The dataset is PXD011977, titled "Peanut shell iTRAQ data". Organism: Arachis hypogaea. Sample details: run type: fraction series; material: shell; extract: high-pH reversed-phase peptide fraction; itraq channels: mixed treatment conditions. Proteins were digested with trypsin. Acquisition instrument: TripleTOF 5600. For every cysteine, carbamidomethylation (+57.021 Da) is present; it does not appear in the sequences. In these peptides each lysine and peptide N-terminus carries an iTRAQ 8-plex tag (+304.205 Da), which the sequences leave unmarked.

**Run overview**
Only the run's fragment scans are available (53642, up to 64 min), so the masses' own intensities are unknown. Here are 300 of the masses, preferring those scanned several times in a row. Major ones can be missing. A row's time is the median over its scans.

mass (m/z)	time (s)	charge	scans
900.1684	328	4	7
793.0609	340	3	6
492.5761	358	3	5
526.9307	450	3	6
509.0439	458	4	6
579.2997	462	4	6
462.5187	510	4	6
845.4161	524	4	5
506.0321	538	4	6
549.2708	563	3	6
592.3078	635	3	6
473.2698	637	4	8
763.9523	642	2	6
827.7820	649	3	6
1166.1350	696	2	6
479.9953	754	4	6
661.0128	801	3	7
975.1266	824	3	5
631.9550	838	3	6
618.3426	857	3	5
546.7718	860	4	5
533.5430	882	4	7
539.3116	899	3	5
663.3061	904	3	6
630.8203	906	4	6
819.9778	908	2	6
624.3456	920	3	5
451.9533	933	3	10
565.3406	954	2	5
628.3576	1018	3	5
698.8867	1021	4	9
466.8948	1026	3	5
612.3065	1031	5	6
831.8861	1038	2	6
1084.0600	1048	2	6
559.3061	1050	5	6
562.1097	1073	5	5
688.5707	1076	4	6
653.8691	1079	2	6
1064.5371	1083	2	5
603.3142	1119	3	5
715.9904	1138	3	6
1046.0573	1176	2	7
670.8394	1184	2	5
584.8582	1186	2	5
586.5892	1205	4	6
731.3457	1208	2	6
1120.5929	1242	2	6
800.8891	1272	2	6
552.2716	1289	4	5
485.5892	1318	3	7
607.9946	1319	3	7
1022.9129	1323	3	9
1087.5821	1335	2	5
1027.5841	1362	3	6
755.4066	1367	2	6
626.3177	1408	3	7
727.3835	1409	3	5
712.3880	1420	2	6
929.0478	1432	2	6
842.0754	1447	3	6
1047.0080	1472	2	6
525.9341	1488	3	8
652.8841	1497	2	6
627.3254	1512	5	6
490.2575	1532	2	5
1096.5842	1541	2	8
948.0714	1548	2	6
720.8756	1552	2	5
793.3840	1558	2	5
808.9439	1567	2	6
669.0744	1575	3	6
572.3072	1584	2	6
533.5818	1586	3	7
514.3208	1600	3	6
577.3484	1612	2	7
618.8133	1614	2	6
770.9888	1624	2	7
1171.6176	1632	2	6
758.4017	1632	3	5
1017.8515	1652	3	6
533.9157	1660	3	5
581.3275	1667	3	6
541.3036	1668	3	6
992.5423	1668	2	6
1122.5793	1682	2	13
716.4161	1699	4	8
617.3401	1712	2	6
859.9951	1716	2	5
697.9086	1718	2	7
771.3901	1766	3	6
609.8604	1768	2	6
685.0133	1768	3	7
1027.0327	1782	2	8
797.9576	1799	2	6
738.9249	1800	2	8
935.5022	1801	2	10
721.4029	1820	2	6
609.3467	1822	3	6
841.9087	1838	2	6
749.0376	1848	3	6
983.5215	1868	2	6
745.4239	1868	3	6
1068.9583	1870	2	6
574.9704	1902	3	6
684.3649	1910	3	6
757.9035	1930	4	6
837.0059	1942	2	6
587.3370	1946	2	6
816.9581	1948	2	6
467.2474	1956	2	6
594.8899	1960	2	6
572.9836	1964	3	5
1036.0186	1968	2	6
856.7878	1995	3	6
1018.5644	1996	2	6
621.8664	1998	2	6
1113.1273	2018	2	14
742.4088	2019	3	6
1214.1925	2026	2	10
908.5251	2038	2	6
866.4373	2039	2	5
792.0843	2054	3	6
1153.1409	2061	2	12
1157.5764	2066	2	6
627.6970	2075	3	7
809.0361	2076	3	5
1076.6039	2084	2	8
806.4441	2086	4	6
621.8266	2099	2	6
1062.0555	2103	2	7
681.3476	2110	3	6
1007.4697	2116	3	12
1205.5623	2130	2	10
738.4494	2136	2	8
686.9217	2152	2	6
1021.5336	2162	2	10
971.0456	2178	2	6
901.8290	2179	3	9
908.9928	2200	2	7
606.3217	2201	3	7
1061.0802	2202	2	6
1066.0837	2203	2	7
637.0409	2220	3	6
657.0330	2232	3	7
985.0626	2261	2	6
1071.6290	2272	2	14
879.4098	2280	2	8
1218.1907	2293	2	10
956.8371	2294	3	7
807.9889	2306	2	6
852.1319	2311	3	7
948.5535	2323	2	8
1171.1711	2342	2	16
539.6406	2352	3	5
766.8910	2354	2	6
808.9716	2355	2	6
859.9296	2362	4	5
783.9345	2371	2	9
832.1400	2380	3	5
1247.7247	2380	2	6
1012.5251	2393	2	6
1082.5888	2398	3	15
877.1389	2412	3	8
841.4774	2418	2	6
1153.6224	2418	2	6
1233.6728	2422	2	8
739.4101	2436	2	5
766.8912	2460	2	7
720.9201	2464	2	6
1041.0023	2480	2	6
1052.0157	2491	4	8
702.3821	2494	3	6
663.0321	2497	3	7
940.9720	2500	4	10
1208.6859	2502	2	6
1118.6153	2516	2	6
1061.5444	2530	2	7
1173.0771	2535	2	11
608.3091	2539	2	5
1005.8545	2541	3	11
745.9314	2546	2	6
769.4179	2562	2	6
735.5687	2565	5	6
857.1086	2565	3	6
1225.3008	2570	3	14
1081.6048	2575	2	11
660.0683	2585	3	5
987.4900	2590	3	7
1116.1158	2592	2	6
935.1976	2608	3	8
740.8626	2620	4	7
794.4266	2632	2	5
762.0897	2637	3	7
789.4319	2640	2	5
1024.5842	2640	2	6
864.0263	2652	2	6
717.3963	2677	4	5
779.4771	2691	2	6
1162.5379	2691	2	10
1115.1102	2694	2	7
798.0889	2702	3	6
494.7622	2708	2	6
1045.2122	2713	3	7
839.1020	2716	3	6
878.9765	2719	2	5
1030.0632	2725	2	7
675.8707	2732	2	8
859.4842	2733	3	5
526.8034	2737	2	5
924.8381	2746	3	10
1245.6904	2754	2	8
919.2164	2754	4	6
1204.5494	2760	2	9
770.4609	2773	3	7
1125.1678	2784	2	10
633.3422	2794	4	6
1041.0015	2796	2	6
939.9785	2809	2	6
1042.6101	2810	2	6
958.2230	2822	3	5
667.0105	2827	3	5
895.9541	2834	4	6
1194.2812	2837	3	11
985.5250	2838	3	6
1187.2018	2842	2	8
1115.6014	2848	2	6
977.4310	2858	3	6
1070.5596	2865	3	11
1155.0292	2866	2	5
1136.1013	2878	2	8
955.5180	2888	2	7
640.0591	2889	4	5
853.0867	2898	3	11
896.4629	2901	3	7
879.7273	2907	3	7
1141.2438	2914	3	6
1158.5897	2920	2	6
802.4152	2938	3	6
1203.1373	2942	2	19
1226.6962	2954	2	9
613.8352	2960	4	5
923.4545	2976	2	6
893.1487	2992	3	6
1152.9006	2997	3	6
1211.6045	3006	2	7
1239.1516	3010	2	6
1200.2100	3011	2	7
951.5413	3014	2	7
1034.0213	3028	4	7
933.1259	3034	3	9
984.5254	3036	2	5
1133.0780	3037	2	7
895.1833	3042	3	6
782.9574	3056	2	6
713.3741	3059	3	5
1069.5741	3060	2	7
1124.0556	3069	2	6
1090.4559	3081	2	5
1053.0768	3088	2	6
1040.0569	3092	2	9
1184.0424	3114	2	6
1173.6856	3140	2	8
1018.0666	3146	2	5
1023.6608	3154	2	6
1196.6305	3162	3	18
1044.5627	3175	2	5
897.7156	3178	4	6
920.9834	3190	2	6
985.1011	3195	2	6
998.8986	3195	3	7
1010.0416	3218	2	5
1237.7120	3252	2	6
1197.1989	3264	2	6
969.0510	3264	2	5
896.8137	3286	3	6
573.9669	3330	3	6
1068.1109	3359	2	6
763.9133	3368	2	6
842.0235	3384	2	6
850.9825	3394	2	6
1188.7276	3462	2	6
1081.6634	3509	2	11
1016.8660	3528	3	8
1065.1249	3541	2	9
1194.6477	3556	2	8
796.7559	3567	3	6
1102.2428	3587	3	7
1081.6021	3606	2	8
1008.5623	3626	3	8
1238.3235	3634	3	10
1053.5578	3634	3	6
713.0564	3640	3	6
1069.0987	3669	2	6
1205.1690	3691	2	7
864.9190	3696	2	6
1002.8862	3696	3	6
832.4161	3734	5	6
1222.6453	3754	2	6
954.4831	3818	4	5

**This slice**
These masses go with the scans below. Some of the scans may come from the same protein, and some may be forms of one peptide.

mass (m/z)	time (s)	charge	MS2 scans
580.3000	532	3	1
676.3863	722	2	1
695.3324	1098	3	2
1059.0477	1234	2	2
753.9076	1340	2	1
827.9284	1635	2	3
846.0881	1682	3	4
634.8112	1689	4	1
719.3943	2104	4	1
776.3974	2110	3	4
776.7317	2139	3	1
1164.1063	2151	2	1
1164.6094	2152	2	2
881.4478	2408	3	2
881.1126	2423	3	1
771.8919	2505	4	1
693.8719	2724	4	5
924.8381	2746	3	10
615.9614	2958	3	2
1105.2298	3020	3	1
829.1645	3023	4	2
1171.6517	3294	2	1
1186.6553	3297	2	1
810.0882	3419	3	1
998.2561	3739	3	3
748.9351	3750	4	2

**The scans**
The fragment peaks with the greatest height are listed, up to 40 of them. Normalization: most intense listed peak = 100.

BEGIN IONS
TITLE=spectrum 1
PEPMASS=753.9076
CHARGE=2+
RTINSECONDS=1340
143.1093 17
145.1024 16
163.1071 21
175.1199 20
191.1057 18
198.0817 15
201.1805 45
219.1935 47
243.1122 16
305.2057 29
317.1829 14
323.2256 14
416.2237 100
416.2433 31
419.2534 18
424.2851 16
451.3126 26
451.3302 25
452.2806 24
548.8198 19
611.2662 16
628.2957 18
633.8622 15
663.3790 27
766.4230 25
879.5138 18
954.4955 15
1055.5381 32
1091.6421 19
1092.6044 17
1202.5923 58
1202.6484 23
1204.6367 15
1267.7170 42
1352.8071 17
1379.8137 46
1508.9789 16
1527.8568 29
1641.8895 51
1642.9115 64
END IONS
What each peak is: 175.1199 (y1) | 416.2237 (y4) | 628.2957 (y6) | 954.4955 (y9) | 1055.5381 (y10) | 452.2806 (b1) | 766.4230 (b4) | 879.5138 (b5) | 611.2662 (y6-NH3) | 424.2851 (a1)
Proposed sequence: FTVNLPDGPSR, 99%

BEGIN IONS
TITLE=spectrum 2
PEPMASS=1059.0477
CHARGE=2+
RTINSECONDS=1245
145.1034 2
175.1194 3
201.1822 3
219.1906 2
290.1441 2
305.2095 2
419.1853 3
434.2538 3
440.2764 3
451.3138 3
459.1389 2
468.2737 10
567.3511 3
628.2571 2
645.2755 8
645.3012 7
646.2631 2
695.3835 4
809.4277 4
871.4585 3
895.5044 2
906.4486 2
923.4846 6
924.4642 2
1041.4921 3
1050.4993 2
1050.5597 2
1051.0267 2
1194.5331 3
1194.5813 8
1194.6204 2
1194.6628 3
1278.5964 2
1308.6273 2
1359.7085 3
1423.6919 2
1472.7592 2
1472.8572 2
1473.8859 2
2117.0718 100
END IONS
What each peak is: 175.1194 (y1) | 290.1441 (y2) | 419.1853 (y3) | 645.2755 (y5) | 871.4585 (y7) | 1194.5813 (y10) | 1308.6273 (y11) | 468.2737 (b1) | 567.3511 (b2) | 809.4277 (b4) | 923.4846 (b5) | 1359.7085 (b9) | 628.2571 (y5-NH3) | 906.4486 (b5-NH3) | 440.2764 (a1) | 2117.0718 (p) | 305.2095 (tag ion)
Proposed sequence: YVQNNPPELIPEEDR, 99%

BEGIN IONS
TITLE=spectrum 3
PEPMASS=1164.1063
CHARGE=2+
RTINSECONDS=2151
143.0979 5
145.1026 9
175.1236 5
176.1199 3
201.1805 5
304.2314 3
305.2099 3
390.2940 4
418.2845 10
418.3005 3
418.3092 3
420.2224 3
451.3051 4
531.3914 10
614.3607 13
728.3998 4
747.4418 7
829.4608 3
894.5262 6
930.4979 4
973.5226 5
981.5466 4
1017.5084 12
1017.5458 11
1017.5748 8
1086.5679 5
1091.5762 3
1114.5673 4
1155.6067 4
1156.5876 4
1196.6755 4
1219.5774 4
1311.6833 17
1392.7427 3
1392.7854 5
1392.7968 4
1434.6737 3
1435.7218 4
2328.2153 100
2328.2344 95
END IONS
What each peak is: 614.3607 (y5) | 728.3998 (y6) | 829.4608 (y7) | 930.4979 (y8) | 1017.5458 (y9) | 418.3005 (b1) | 747.4418 (b4) | 894.5262 (b5) | 981.5466 (b6) | 1114.5673 (y10-NH3) | 390.2940 (a1) | 1155.6067 (p-NH3++) | 305.2099 (tag ion)
Proposed sequence: LLSEFSQSNSTTNPTQLR, 99%

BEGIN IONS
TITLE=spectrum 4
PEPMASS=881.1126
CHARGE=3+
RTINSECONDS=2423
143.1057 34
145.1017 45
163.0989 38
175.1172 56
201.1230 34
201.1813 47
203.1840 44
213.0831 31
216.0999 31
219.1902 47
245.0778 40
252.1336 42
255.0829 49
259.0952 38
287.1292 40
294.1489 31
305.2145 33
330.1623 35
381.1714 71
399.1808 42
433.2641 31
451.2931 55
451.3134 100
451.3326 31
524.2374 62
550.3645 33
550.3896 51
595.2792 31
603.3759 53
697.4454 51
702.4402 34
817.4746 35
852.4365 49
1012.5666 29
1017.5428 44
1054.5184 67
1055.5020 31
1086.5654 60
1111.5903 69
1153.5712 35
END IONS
What each peak is: 175.1172 (y1) | 852.4365 (y7) | 433.2641 (b1) | 603.3759 (b3) | 702.4402 (b4) | 817.4746 (b5) | 1017.5428 (b7) | 252.1336 (y4-NH3++) | 1086.5654 (b8-H2O)
Proposed sequence: QGLVDEASVTNAVSNNFATLMR, 90%

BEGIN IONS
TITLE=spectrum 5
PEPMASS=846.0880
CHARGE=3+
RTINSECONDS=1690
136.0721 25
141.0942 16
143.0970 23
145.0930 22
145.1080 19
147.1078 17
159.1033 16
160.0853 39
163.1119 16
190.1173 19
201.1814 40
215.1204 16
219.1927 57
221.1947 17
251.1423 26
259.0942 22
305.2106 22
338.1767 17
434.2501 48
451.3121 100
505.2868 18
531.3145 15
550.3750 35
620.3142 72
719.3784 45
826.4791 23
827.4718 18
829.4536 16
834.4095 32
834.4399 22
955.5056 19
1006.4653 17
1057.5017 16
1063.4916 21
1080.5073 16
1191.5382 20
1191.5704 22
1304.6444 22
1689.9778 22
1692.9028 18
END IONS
What each peak is: 451.3121 (y1) | 550.3750 (y2) | 826.4791 (y4) | 434.2501 (b1) | 505.2868 (b2) | 620.3142 (b3) | 719.3784 (b4) | 834.4095 (b5) | 1006.4653 (b7) | 1063.4916 (b8) | 1191.5382 (b9) | 1304.6444 (b10) | 136.0721 (immonium Y) | 305.2106 (tag ion)
Proposed sequence: EADVDGDGQINYEEFVK, 99%

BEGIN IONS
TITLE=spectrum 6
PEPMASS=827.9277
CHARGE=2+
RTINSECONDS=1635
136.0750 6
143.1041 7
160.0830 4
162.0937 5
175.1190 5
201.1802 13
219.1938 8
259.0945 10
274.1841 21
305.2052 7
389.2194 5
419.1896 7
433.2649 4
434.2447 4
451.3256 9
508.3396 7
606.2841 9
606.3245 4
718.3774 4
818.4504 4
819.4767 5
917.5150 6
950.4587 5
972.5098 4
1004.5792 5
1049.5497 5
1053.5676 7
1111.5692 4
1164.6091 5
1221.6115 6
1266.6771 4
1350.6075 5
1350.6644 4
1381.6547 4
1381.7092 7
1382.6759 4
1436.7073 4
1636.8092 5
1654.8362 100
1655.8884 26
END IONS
What each peak is: 175.1190 (y1) | 274.1841 (y2) | 389.2194 (y3) | 1049.5497 (y9) | 1164.6091 (y10) | 1221.6115 (y11) | 818.4504 (b5) | 917.5150 (b6) | 1266.6771 (b9) | 1381.6547 (b10)
Proposed sequence: EGDVIVSFDDVR, 99%

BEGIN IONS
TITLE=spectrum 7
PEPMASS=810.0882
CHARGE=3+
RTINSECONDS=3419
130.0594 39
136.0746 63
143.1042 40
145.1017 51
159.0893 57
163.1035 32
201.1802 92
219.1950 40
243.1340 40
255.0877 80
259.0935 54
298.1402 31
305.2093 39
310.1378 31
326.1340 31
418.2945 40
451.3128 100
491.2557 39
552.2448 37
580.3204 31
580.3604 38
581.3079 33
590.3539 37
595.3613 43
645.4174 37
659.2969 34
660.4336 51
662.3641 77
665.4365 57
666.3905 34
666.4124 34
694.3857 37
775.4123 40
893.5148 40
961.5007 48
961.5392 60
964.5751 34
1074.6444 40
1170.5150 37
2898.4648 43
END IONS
What each peak is: no assignments
Proposed sequence: unassigned

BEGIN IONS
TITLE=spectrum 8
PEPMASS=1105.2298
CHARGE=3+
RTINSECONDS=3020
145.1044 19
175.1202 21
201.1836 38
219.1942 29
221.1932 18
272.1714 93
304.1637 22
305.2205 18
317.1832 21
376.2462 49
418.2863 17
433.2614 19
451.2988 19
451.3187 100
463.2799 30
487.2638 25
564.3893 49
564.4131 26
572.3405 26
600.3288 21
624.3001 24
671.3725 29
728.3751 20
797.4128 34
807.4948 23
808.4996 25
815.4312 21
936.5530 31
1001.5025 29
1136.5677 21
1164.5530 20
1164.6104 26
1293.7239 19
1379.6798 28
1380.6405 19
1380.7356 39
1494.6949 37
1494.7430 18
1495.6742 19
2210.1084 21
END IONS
What each peak is: 451.3187 (y1) | 564.4131 (y2) | 807.4948 (y4) | 936.5530 (y5) | 1293.7239 (y8) | 1380.7356 (y9) | 376.2462 (b1) | 463.2799 (b2) | 600.3288 (b3) | 671.3725 (b4) | 815.4312 (b6) | 1001.5025 (b7) | 1164.5530 (b8) | 1380.6405 (b10) | 1494.6949 (b11) | 797.4128 (b6-H2O) | 624.3001 (b9-H2O++) | 572.3405 (a3) | 1136.5677 (a8)
Proposed sequence: ASHAGSWYTDNPTQLSDELEGWLK, 99%

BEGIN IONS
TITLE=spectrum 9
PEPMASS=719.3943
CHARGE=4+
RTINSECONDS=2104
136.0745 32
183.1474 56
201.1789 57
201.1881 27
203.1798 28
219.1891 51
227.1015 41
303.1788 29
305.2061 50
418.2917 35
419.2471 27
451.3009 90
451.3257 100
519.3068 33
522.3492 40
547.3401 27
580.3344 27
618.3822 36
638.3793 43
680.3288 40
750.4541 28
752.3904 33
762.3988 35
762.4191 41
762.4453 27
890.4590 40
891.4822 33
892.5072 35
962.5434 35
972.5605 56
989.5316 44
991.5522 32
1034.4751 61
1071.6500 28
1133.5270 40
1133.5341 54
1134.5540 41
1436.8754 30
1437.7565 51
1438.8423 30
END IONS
What each peak is: 451.3257 (y1) | 1034.4751 (b6) | 1133.5341 (b7) | 680.3288 (b9++) | 136.0745 (immonium Y)
Proposed sequence: ANHEYDVPEVISLPITGGNLK, 60%

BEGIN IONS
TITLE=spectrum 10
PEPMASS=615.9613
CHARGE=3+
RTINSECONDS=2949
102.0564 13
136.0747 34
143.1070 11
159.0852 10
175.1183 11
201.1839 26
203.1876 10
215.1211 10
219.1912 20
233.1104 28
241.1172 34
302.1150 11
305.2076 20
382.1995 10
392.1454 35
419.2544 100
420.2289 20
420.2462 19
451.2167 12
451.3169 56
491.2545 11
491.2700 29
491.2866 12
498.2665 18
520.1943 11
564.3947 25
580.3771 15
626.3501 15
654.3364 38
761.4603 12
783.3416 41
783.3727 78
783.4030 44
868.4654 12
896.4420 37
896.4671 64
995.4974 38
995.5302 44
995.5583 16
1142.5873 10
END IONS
What each peak is: 233.1104 (y2) | 420.2462 (b1) | 491.2700 (b2) | 654.3364 (b3) | 783.3727 (b4) | 896.4671 (b5) | 995.5302 (b6) | 1142.5873 (b7) | 626.3501 (a3) | 868.4654 (a5) | 136.0747 (immonium Y) | 305.2076 (tag ion)
Proposed sequence: DAYELVFEDAGVVD, 99%

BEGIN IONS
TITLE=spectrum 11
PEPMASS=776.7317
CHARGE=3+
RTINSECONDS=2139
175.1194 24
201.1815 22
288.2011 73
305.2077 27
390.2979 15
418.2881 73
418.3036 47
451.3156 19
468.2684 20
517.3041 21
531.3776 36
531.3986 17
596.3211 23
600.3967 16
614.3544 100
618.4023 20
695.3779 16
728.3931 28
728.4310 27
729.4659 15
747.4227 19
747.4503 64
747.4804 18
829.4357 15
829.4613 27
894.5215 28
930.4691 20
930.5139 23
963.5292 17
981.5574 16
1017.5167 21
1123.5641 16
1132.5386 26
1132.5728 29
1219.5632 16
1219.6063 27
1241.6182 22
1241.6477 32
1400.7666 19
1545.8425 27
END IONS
Compared with scan 3, the neutral mass is about 0.98 Da heavier. Shared peaks include that scan's b1, b4, b5, b6, y5, y6, y7 and y8.
What each peak is: 175.1194 (y1) | 288.2011 (y2) | 517.3041 (y4) | 614.3544 (y5) | 728.3931 (y6) | 829.4613 (y7) | 930.5139 (y8) | 1017.5167 (y9) | 1132.5728 (y10) | 1219.6063 (y11) | 418.3036 (b1) | 531.3776 (b2) | 618.4023 (b3) | 747.4503 (b4) | 894.5215 (b5) | 981.5574 (b6) | 600.3967 (b3-H2O) | 963.5292 (b6-H2O) | 390.2979 (a1)
Proposed sequence: LLSEFSQSN[Deamidated]STTNPTQLR, 90% or LLSEFSQSNSTTNPTQLR with an M+1 precursor, 5%

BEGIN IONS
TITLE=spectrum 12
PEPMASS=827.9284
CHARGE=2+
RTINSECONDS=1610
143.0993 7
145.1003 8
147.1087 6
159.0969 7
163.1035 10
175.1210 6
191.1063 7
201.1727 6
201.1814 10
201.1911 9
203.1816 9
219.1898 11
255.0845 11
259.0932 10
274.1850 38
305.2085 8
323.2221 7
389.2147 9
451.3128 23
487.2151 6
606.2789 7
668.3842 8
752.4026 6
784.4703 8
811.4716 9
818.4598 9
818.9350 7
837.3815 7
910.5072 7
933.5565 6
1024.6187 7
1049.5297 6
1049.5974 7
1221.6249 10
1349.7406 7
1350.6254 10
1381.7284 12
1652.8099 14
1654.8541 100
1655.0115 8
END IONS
Same precursor as scan 6 and at about the same time. Recurring here: scan 6's b5, y1, y2, y3 and y11.
What each peak is: 175.1210 (y1) | 274.1850 (y2) | 389.2147 (y3) | 1221.6249 (y11) | 818.4598 (b5) | 487.2151 (y4-NH3) | 818.9350 (p-H2O++)
Proposed sequence: EGDVIVSFDDVR, 90%

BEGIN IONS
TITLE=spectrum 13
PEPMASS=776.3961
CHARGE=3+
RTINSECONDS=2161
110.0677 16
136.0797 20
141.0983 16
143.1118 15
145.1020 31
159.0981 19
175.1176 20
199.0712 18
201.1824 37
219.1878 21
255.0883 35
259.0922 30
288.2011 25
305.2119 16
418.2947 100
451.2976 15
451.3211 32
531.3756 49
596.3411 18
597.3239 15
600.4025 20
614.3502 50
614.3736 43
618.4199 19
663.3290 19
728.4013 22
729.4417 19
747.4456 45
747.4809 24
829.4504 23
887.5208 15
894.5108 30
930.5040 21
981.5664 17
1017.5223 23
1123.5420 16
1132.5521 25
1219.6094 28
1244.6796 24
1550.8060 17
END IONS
The same neutral mass as scan 3, in a different charge state and at about the same time. Recurring here: scan 3's b1, b4, b5, b6, y5, y6, y7 and y8.
What each peak is: 175.1176 (y1) | 288.2011 (y2) | 614.3736 (y5) | 728.4013 (y6) | 829.4504 (y7) | 930.5040 (y8) | 1017.5223 (y9) | 418.2947 (b1) | 531.3756 (b2) | 618.4199 (b3) | 747.4456 (b4) | 894.5108 (b5) | 981.5664 (b6) | 596.3411 (y5-H2O) | 597.3239 (y5-NH3) | 600.4025 (b3-H2O) | 729.4417 (b4-H2O) | 305.2119 (tag ion)
Proposed sequence: LLSEFSQSNSTTNPTQLR, 99%

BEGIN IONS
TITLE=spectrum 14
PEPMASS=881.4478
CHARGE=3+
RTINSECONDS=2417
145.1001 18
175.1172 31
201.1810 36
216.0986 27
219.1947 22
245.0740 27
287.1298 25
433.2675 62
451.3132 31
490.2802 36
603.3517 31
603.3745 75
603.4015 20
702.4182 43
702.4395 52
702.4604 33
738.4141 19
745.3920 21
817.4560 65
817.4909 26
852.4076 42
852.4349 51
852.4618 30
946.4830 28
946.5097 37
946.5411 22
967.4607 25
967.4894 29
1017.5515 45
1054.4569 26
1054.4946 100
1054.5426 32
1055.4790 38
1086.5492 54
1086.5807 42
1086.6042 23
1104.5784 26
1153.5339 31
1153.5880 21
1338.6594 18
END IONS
Relative to scan 4, the neutral mass is about 1.01 Da heavier. Recurring here: scan 4's b1, b3, b4, b5, b7, y1 and y7.
What each peak is: 175.1172 (y1) | 852.4349 (y7) | 967.4607 (y8) | 1054.4946 (y9) | 1338.6594 (y12) | 433.2675 (b1) | 603.3745 (b3) | 702.4395 (b4) | 817.4560 (b5) | 946.5097 (b6) | 1017.5515 (b7) | 1104.5784 (b8) | 1086.5807 (b8-H2O) | 216.0986 (int. TN) | 245.0740 (int. DE)
Proposed sequence: QGLVDEASVTNAVSN[Deamidated]NFATLMR, 98%

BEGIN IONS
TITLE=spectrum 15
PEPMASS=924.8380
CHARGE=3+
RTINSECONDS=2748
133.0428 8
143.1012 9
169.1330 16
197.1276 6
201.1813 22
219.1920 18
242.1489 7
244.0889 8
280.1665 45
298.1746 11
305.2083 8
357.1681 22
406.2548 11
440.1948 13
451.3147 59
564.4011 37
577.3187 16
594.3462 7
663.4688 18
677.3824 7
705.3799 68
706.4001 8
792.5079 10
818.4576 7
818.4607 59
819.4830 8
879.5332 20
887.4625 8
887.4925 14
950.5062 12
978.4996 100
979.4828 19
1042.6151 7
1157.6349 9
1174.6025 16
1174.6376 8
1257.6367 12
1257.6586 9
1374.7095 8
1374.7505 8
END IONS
What each peak is: 451.3147 (y1) | 564.4011 (y2) | 663.4688 (y3) | 792.5079 (y4) | 879.5332 (y5) | 1042.6151 (y6) | 1157.6349 (y7) | 406.2548 (b1) | 577.3187 (b3) | 705.3799 (b4) | 818.4607 (b5) | 978.4996 (b6) | 1174.6025 (b8) | 1374.7505 (b10) | 1257.6586 (b9-H2O) | 677.3824 (a4) | 169.1330 (int. PV-CO) | 197.1276 (int. PV) | 242.1489 (int. QI) | 280.1665 (int. PVT-H2O) | 298.1746 (int. PVT) | 133.0428 (immonium C(cam)) | 305.2083 (tag ion)
Proposed sequence: TGNQICPVTVLQDYSEVIK, 99%

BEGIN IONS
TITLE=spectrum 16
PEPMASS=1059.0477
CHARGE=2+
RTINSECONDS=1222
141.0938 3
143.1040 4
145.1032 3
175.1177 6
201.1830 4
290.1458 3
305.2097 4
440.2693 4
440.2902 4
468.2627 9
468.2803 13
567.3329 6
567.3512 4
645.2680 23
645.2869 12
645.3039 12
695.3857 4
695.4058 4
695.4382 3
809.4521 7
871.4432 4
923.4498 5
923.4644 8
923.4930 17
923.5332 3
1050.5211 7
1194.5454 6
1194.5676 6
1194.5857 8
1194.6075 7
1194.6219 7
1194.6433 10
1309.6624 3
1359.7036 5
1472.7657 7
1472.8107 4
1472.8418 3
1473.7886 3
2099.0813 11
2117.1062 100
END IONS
Same precursor as scan 2 and at about the same time. The peaks in common include that scan's b2, b5, b9, y1, y2, y5, y7 and y10.
What each peak is: 175.1177 (y1) | 290.1458 (y2) | 645.2869 (y5) | 871.4432 (y7) | 1194.6075 (y10) | 468.2803 (b1) | 567.3512 (b2) | 695.4058 (b3) | 809.4521 (b4) | 923.4930 (b5) | 1359.7036 (b9) | 1472.8107 (b10) | 1050.5211 (p-NH3++)
Proposed sequence: YVQNNPPELIPEEDR, 99%

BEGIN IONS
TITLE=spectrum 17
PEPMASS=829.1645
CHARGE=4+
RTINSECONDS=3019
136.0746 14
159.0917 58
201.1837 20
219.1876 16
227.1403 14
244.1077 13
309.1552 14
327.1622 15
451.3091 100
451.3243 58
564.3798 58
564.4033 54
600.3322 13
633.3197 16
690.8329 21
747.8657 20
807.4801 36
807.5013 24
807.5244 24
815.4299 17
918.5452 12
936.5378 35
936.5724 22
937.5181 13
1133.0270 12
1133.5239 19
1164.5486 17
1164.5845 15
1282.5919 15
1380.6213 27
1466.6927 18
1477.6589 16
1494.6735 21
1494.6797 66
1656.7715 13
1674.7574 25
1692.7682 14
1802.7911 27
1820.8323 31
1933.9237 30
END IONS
The same neutral mass as scan 8, in a different charge state and at about the same time. The peaks in common include scan 8's b3, b6, b10, b11, y1, y2, y4 and y5.
What each peak is: 451.3243 (y1) | 564.4033 (y2) | 807.5013 (y4) | 936.5378 (y5) | 600.3322 (b3) | 815.4299 (b6) | 1164.5845 (b8) | 633.3197 (b9++) | 1380.6213 (b10) | 690.8329 (b10++) | 1494.6797 (b11) | 1692.7682 (b13) | 1820.8323 (b14) | 1933.9237 (b15) | 1133.0270 (b18++) | 1282.5919 (b21++) | 918.5452 (y5-H2O) | 1477.6589 (b11-NH3) | 1674.7574 (b13-H2O) | 1466.6927 (a11) | 244.1077 (int. GW) | 136.0746 (immonium Y) | 159.0917 (immonium W) | 1133.5239 (b18++ isotope)
Proposed sequence: ASHAGSWYTDNPTQLSDELEGWLK, 99%

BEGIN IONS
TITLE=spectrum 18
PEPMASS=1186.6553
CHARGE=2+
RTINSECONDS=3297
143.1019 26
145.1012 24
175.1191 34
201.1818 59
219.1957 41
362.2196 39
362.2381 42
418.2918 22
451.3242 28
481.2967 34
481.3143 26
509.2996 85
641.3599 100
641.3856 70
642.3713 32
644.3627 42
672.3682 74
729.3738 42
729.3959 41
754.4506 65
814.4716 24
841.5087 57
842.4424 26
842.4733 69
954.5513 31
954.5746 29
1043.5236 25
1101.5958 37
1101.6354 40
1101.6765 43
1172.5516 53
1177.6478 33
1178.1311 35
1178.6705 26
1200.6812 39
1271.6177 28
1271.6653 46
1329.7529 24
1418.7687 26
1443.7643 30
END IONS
What each peak is: 175.1191 (y1) | 641.3856 (y6) | 754.4506 (y7) | 954.5746 (y9) | 1101.6354 (y10) | 1329.7529 (y12) | 362.2381 (b1) | 509.2996 (b2) | 672.3682 (b3) | 729.3959 (b4) | 842.4733 (b5) | 1271.6653 (b9) | 842.4424 (y16-NH3++) | 481.3143 (a2) | 644.3627 (a3) | 1177.6478 (p-H2O++) | 1178.1311 (p-NH3++)
Proposed sequence: GFYGISNEVFLSLPAQLGR, 99%

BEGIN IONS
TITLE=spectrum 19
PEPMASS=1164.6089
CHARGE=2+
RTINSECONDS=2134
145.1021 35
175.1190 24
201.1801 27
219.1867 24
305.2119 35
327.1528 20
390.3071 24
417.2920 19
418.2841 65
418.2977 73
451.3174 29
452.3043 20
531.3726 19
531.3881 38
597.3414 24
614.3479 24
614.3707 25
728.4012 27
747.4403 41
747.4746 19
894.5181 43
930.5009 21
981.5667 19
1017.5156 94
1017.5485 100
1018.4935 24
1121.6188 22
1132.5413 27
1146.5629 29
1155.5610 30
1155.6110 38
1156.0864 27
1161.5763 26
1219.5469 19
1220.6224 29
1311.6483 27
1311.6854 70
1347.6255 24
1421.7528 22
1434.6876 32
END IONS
Same neutral mass as scan 11, in a different charge state and at about the same time. Shared peaks include scan 11's b1, b2, b5, b6, y1, y6 and y8.
What each peak is: 175.1190 (y1) | 614.3707 (y5) | 728.4012 (y6) | 930.5009 (y8) | 1017.5485 (y9) | 1132.5413 (y10) | 1347.6255 (y12) | 1434.6876 (y13) | 418.2977 (b1) | 531.3881 (b2) | 894.5181 (b5) | 981.5667 (b6) | 1311.6854 (b9) | 597.3414 (y5-NH3) | 390.3071 (a1) | 1155.6110 (p-H2O++) | 1156.0864 (p-NH3++) | 305.2119 (tag ion)
Proposed sequence: LLSEFSQSN[Deamidated]STTNPTQLR, 85%

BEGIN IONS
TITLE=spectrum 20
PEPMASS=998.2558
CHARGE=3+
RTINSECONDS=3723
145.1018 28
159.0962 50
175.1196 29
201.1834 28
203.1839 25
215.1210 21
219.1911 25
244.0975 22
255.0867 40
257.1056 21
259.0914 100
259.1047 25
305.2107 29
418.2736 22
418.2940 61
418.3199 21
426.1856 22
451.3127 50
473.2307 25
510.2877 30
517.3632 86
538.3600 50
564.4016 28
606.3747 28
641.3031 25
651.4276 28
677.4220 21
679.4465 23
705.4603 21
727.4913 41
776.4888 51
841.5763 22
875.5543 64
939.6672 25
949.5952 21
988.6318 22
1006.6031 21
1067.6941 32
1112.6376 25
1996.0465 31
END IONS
What each peak is: 451.3127 (y1) | 538.3600 (y2) | 651.4276 (y3) | 949.5952 (y6) | 1112.6376 (y7) | 606.3747 (y8++) | 418.2940 (b1) | 517.3632 (b2) | 727.4913 (b4) | 939.6672 (b6) | 1067.6941 (b8) | 875.5543 (y5-NH3) | 305.2107 (tag ion)
Proposed sequence: IVPILVGALSAENEAVYGQLLSK, 90%

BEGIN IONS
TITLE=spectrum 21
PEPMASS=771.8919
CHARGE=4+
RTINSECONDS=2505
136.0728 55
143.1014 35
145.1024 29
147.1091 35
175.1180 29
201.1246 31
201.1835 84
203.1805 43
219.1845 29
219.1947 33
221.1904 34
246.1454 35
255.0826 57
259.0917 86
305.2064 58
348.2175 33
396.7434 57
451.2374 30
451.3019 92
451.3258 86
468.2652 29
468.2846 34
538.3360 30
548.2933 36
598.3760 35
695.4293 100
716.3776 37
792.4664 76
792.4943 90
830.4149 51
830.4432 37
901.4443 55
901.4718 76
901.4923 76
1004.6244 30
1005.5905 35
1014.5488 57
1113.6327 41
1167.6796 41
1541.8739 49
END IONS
What each peak is: 451.3258 (y1) | 598.3760 (y2) | 695.4293 (y3) | 348.2175 (y3++) | 792.4943 (y4) | 396.7434 (y4++) | 468.2846 (b1) | 830.4432 (b4) | 901.4718 (b5) | 1014.5488 (b6) | 1113.6327 (b7) | 136.0728 (immonium Y)
Proposed sequence: YTFNALVSQQDLDDTYNPPFK, 90%

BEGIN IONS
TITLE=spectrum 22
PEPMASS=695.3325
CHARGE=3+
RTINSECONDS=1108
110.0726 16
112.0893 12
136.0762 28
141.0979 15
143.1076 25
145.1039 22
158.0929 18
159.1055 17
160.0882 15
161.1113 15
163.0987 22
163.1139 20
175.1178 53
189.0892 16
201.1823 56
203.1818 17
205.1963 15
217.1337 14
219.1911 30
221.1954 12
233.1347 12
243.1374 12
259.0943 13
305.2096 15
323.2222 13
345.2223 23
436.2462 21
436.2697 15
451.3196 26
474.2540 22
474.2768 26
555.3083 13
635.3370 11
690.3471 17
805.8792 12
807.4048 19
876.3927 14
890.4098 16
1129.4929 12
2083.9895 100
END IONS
What each peak is: 175.1178 (y1) | 345.2223 (y3) | 690.3471 (y6) | 876.3927 (y8) | 436.2462 (b1) | 807.4048 (b4) | 805.8792 (b11++) | 158.0929 (y1-NH3) | 890.4098 (b13-NH3++) | 2083.9895 (p) | 305.2096 (tag ion)
Proposed sequence: MIEEMNRGETDEGLR, 90%

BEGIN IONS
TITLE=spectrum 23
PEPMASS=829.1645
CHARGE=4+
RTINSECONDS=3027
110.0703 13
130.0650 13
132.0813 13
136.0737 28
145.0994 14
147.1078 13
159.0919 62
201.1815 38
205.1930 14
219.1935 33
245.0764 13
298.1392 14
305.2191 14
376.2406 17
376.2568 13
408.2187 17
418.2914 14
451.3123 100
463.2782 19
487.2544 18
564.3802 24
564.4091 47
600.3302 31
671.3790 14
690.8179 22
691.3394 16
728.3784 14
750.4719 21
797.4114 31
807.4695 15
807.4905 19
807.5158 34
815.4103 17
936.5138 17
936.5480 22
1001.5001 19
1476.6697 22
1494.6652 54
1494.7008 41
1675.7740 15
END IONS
Same precursor as scan 17 and at about the same time. Shared peaks include scan 17's b3, b10++, b11, y1, y2, y4 and y5.
What each peak is: 451.3123 (y1) | 564.4091 (y2) | 750.4719 (y3) | 807.4905 (y4) | 936.5480 (y5) | 376.2568 (b1) | 463.2782 (b2) | 600.3302 (b3) | 671.3790 (b4) | 815.4103 (b6) | 408.2187 (b6++) | 1001.5001 (b7) | 690.8179 (b10++) | 1494.7008 (b11) | 797.4114 (b6-H2O) | 1476.6697 (b11-H2O) | 1675.7740 (b13-NH3) | 245.0764 (int. DE) | 110.0703 (immonium H) | 136.0737 (immonium Y) | 159.0919 (immonium W)
Proposed sequence: ASHAGSWYTDNPTQLSDELEGWLK, 99%

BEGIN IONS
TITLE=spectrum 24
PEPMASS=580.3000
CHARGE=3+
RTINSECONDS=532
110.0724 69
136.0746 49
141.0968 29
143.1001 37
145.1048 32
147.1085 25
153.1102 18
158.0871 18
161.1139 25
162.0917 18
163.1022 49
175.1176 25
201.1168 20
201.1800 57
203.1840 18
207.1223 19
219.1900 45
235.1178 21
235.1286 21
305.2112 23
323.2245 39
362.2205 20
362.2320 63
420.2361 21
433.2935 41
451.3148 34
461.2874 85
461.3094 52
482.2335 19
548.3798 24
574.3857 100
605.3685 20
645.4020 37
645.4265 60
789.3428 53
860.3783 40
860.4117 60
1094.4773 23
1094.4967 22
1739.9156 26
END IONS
What each peak is: 175.1176 (y1) | 482.2335 (y4) | 789.3428 (y7) | 860.3783 (y8) | 1094.4967 (y10) | 362.2320 (b1) | 461.3094 (b2) | 574.3857 (b3) | 645.4265 (b4) | 110.0724 (immonium H) | 136.0746 (immonium Y) | 305.2112 (tag ion)
Proposed sequence: GVIAPHAGYSYSGR, 99%

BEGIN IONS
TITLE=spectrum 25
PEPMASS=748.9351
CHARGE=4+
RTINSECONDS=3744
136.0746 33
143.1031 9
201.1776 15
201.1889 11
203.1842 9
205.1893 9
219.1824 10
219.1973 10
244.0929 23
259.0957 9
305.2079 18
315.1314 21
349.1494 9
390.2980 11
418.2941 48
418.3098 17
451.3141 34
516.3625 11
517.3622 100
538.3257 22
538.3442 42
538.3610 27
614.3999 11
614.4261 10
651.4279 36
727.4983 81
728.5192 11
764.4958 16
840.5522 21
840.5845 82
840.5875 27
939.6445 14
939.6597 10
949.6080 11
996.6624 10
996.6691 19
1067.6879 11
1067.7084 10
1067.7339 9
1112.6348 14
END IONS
The same neutral mass as scan 20, at another charge and at about the same time. The peaks in common include scan 20's b2, b4, b6, b8, y1, y3, y6 and y7.
What each peak is: 451.3141 (y1) | 538.3442 (y2) | 651.4279 (y3) | 949.6080 (y6) | 1112.6348 (y7) | 418.2941 (b1) | 517.3622 (b2) | 614.4261 (b3) | 727.4983 (b4) | 840.5875 (b5) | 939.6597 (b6) | 996.6691 (b7) | 1067.7084 (b8) | 390.2980 (a1) | 244.0929 (int. EN) | 349.1494 (int. YGQ) | 136.0746 (immonium Y)
Proposed sequence: IVPILVGALSAENEAVYGQLLSK, 99%

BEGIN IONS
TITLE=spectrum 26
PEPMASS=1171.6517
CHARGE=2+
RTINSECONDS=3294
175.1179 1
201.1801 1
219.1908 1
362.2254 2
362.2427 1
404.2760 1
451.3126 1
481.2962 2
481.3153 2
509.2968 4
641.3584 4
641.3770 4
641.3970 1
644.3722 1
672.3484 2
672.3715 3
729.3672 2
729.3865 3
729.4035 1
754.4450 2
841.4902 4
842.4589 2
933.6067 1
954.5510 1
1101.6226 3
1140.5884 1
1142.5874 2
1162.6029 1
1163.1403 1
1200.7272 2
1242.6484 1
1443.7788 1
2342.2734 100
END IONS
What each peak is: 175.1179 (y1) | 641.3770 (y6) | 754.4450 (y7) | 841.4902 (y8) | 1101.6226 (y10) | 1200.7272 (y11) | 1443.7788 (y13) | 509.2968 (b2) | 672.3715 (b3) | 729.3865 (b4) | 842.4589 (b5) | 1142.5874 (b8) | 481.3153 (a2) | 644.3722 (a3) | 1163.1403 (p-NH3++) | 2342.2734 (p)
Proposed sequence: GFYGIGNEVFLSLPAQLGR, 99%

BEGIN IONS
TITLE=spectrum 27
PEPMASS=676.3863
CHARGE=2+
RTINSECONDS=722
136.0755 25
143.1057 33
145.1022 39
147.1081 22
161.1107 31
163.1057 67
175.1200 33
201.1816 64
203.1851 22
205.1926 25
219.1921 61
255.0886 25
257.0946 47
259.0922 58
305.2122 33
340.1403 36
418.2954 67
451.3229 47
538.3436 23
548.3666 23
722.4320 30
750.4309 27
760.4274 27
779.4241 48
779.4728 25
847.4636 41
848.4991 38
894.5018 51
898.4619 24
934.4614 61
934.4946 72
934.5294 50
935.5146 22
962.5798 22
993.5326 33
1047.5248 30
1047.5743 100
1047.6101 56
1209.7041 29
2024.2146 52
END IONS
What each peak is: 175.1200 (y1) | 760.4274 (y7) | 847.4636 (y8) | 934.4946 (y9) | 418.2954 (b1) | 750.4309 (b5) | 962.5798 (b7) | 722.4320 (a5) | 305.2122 (tag ion)
Proposed sequence: ISSSAVLSQR, 99%

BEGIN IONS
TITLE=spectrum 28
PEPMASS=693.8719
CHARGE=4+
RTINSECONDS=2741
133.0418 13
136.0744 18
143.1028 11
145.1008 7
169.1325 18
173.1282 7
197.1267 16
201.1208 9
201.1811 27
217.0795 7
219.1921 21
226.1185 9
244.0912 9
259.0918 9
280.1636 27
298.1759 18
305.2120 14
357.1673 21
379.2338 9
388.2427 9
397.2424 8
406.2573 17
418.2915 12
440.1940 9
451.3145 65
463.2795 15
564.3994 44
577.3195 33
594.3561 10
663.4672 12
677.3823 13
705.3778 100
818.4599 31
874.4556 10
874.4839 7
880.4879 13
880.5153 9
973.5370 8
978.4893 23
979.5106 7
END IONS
Same neutral mass as scan 15, in a different charge state and at about the same time. The peaks in common include that scan's b1, b3, b4, b5, b6, y1, y2 and y3.
What each peak is: 451.3145 (y1) | 564.3994 (y2) | 663.4672 (y3) | 406.2573 (b1) | 463.2795 (b2) | 577.3195 (b3) | 705.3778 (b4) | 818.4599 (b5) | 978.4893 (b6) | 388.2427 (y4-NH3++) | 677.3823 (a4) | 169.1325 (int. PV-CO) | 173.1282 (int. VT-CO) | 197.1267 (int. PV) | 201.1208 (int. VT) | 217.0795 (int. SE) | 244.0912 (int. QD) | 280.1636 (int. PVT-H2O) | 298.1759 (int. PVT) | 397.2424 (int. PVTV) | 133.0418 (immonium C(cam)) | 136.0744 (immonium Y) | 305.2120 (tag ion)
Proposed sequence: TGNQICPVTVLQDYSEVIK, 99%

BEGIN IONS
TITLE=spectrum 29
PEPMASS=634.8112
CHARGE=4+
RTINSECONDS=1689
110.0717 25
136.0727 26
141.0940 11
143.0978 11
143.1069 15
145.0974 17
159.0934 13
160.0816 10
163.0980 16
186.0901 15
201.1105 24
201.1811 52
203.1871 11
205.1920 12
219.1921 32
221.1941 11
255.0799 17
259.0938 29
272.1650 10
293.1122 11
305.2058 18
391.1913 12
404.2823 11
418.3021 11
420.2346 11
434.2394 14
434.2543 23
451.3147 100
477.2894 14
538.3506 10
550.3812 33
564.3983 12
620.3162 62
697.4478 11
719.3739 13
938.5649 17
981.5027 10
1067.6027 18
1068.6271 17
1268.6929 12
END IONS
The same neutral mass as scan 5, at another charge and at about the same time. The peaks in common include that scan's b1, b3, b4, y1 and y2.
What each peak is: 451.3147 (y1) | 550.3812 (y2) | 697.4478 (y3) | 434.2543 (b1) | 620.3162 (b3) | 719.3739 (b4) | 477.2894 (a2) | 391.1913 (int. INY) | 136.0727 (immonium Y)
Proposed sequence: EADVDGDGQINYEEFVK, 90%

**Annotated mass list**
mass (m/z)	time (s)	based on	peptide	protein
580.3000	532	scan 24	GVIAPHAGYSYSGR	Protein MEMO1 (A0A444XX95)
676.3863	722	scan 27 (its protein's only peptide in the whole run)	ISSSAVLSQR	Membrane insertase YidC/Oxa/ALB C-terminal domain-containing protein (A0A445DRE5) (rests on one peptide)
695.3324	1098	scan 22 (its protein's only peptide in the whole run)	MIEEMNRGETDEGLR	Protein kinase domain-containing protein (A0A445EKE5) (rests on one peptide)
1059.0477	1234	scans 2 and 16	YVQNNPPELIPEEDR	Acetylornithine deacetylase (A0A444ZAW8)
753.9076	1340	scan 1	FTVNLPDGPSR	a variant or close relative of Homogentisate 1,2-dioxygenase (A0A445DYC4)
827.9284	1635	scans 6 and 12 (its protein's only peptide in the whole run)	EGDVIVSFDDVR	Protease Do-like PDZ domain-containing protein (A0A445E8X9) (rests on one peptide)
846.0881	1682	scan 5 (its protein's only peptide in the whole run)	EADVDGDGQINYEEFVK	CAM (rests on one peptide)
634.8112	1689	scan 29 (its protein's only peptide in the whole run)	EADVDGDGQINYEEFVK	CAM (rests on one peptide)
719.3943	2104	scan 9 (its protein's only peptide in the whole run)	ANHEYDVPEVISLPITGGNLK (uncertain)	Protein CutA (A0A445BTN8), if the peptide is right (rests on one peptide)
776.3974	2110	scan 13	LLSEFSQSNSTTNPTQLR	Homogentisate 1,2-dioxygenase (A0A445DYC4)
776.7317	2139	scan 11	LLSEFSQSN[Deamidated]STTNPTQLR	Homogentisate 1,2-dioxygenase (A0A445DYC4)
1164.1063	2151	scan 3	LLSEFSQSNSTTNPTQLR	Homogentisate 1,2-dioxygenase (A0A445DYC4)
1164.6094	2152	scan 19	LLSEFSQSN[Deamidated]STTNPTQLR	Homogentisate 1,2-dioxygenase (A0A445DYC4)
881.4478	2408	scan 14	QGLVDEASVTNAVSN[Deamidated]NFATLMR	Fibronectin type III-like domain-containing protein (A0A445DMM1)
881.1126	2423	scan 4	QGLVDEASVTNAVSNNFATLMR	Fibronectin type III-like domain-containing protein (A0A445DMM1)
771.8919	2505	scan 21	YTFNALVSQQDLDDTYNPPFK	Fibronectin type III-like domain-containing protein (A0A445DMM1)
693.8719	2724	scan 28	TGNQICPVTVLQDYSEVIK	Uncharacterized protein (A0A445D4G8)
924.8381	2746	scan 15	TGNQICPVTVLQDYSEVIK	Uncharacterized protein (A0A445D4G8)
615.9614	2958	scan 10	DAYELVFEDAGVVD	Uncharacterized protein (A0A445D4G8)
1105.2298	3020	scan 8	ASHAGSWYTDNPTQLSDELEGWLK	Protein MEMO1 (A0A444XX95)
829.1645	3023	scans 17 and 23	ASHAGSWYTDNPTQLSDELEGWLK	Protein MEMO1 (A0A444XX95)
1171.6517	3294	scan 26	GFYGIGNEVFLSLPAQLGR	L-lactate dehydrogenase (A0A445ERK3)
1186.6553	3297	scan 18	GFYGISNEVFLSLPAQLGR	a variant or close relative of L-lactate dehydrogenase (A0A445ERK3)
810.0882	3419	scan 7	unlabelled	-
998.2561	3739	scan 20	IVPILVGALSAENEAVYGQLLSK	Protein MEMO1 (A0A444XX95)
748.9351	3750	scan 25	IVPILVGALSAENEAVYGQLLSK	Protein MEMO1 (A0A444XX95)

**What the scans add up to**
- Scans 1, 3, 11, 13 and 19: 2 peptides of Homogentisate 1,2-dioxygenase (Ahy_A03g014671, A0A445DYC4) or of its close relatives.
- Scans 4, 14 and 21: 2 peptides of Fibronectin type III-like domain-containing protein (Ahy_A03g010535, A0A445DMM1). These scans cover residues 247-267 and 361-382 of its 785 residues.
- Scans 8, 17, 20, 23, 24 and 25: 3 peptides of Protein MEMO1 (Ahy_A08g040935, A0A444XX95). These scans cover residues 7-30, 42-55 and 149-171 of its 296 residues.
- Scans 10, 15 and 28: 2 peptides of Uncharacterized protein (Ahy_A05g023774, A0A445D4G8). These scans cover residues 58-76 and 189-202 of its 209 residues.
- Scans 18 and 26: 2 peptides of L-lactate dehydrogenase (Ahy_A01g002839, A0A445ERK3) or of its close relatives.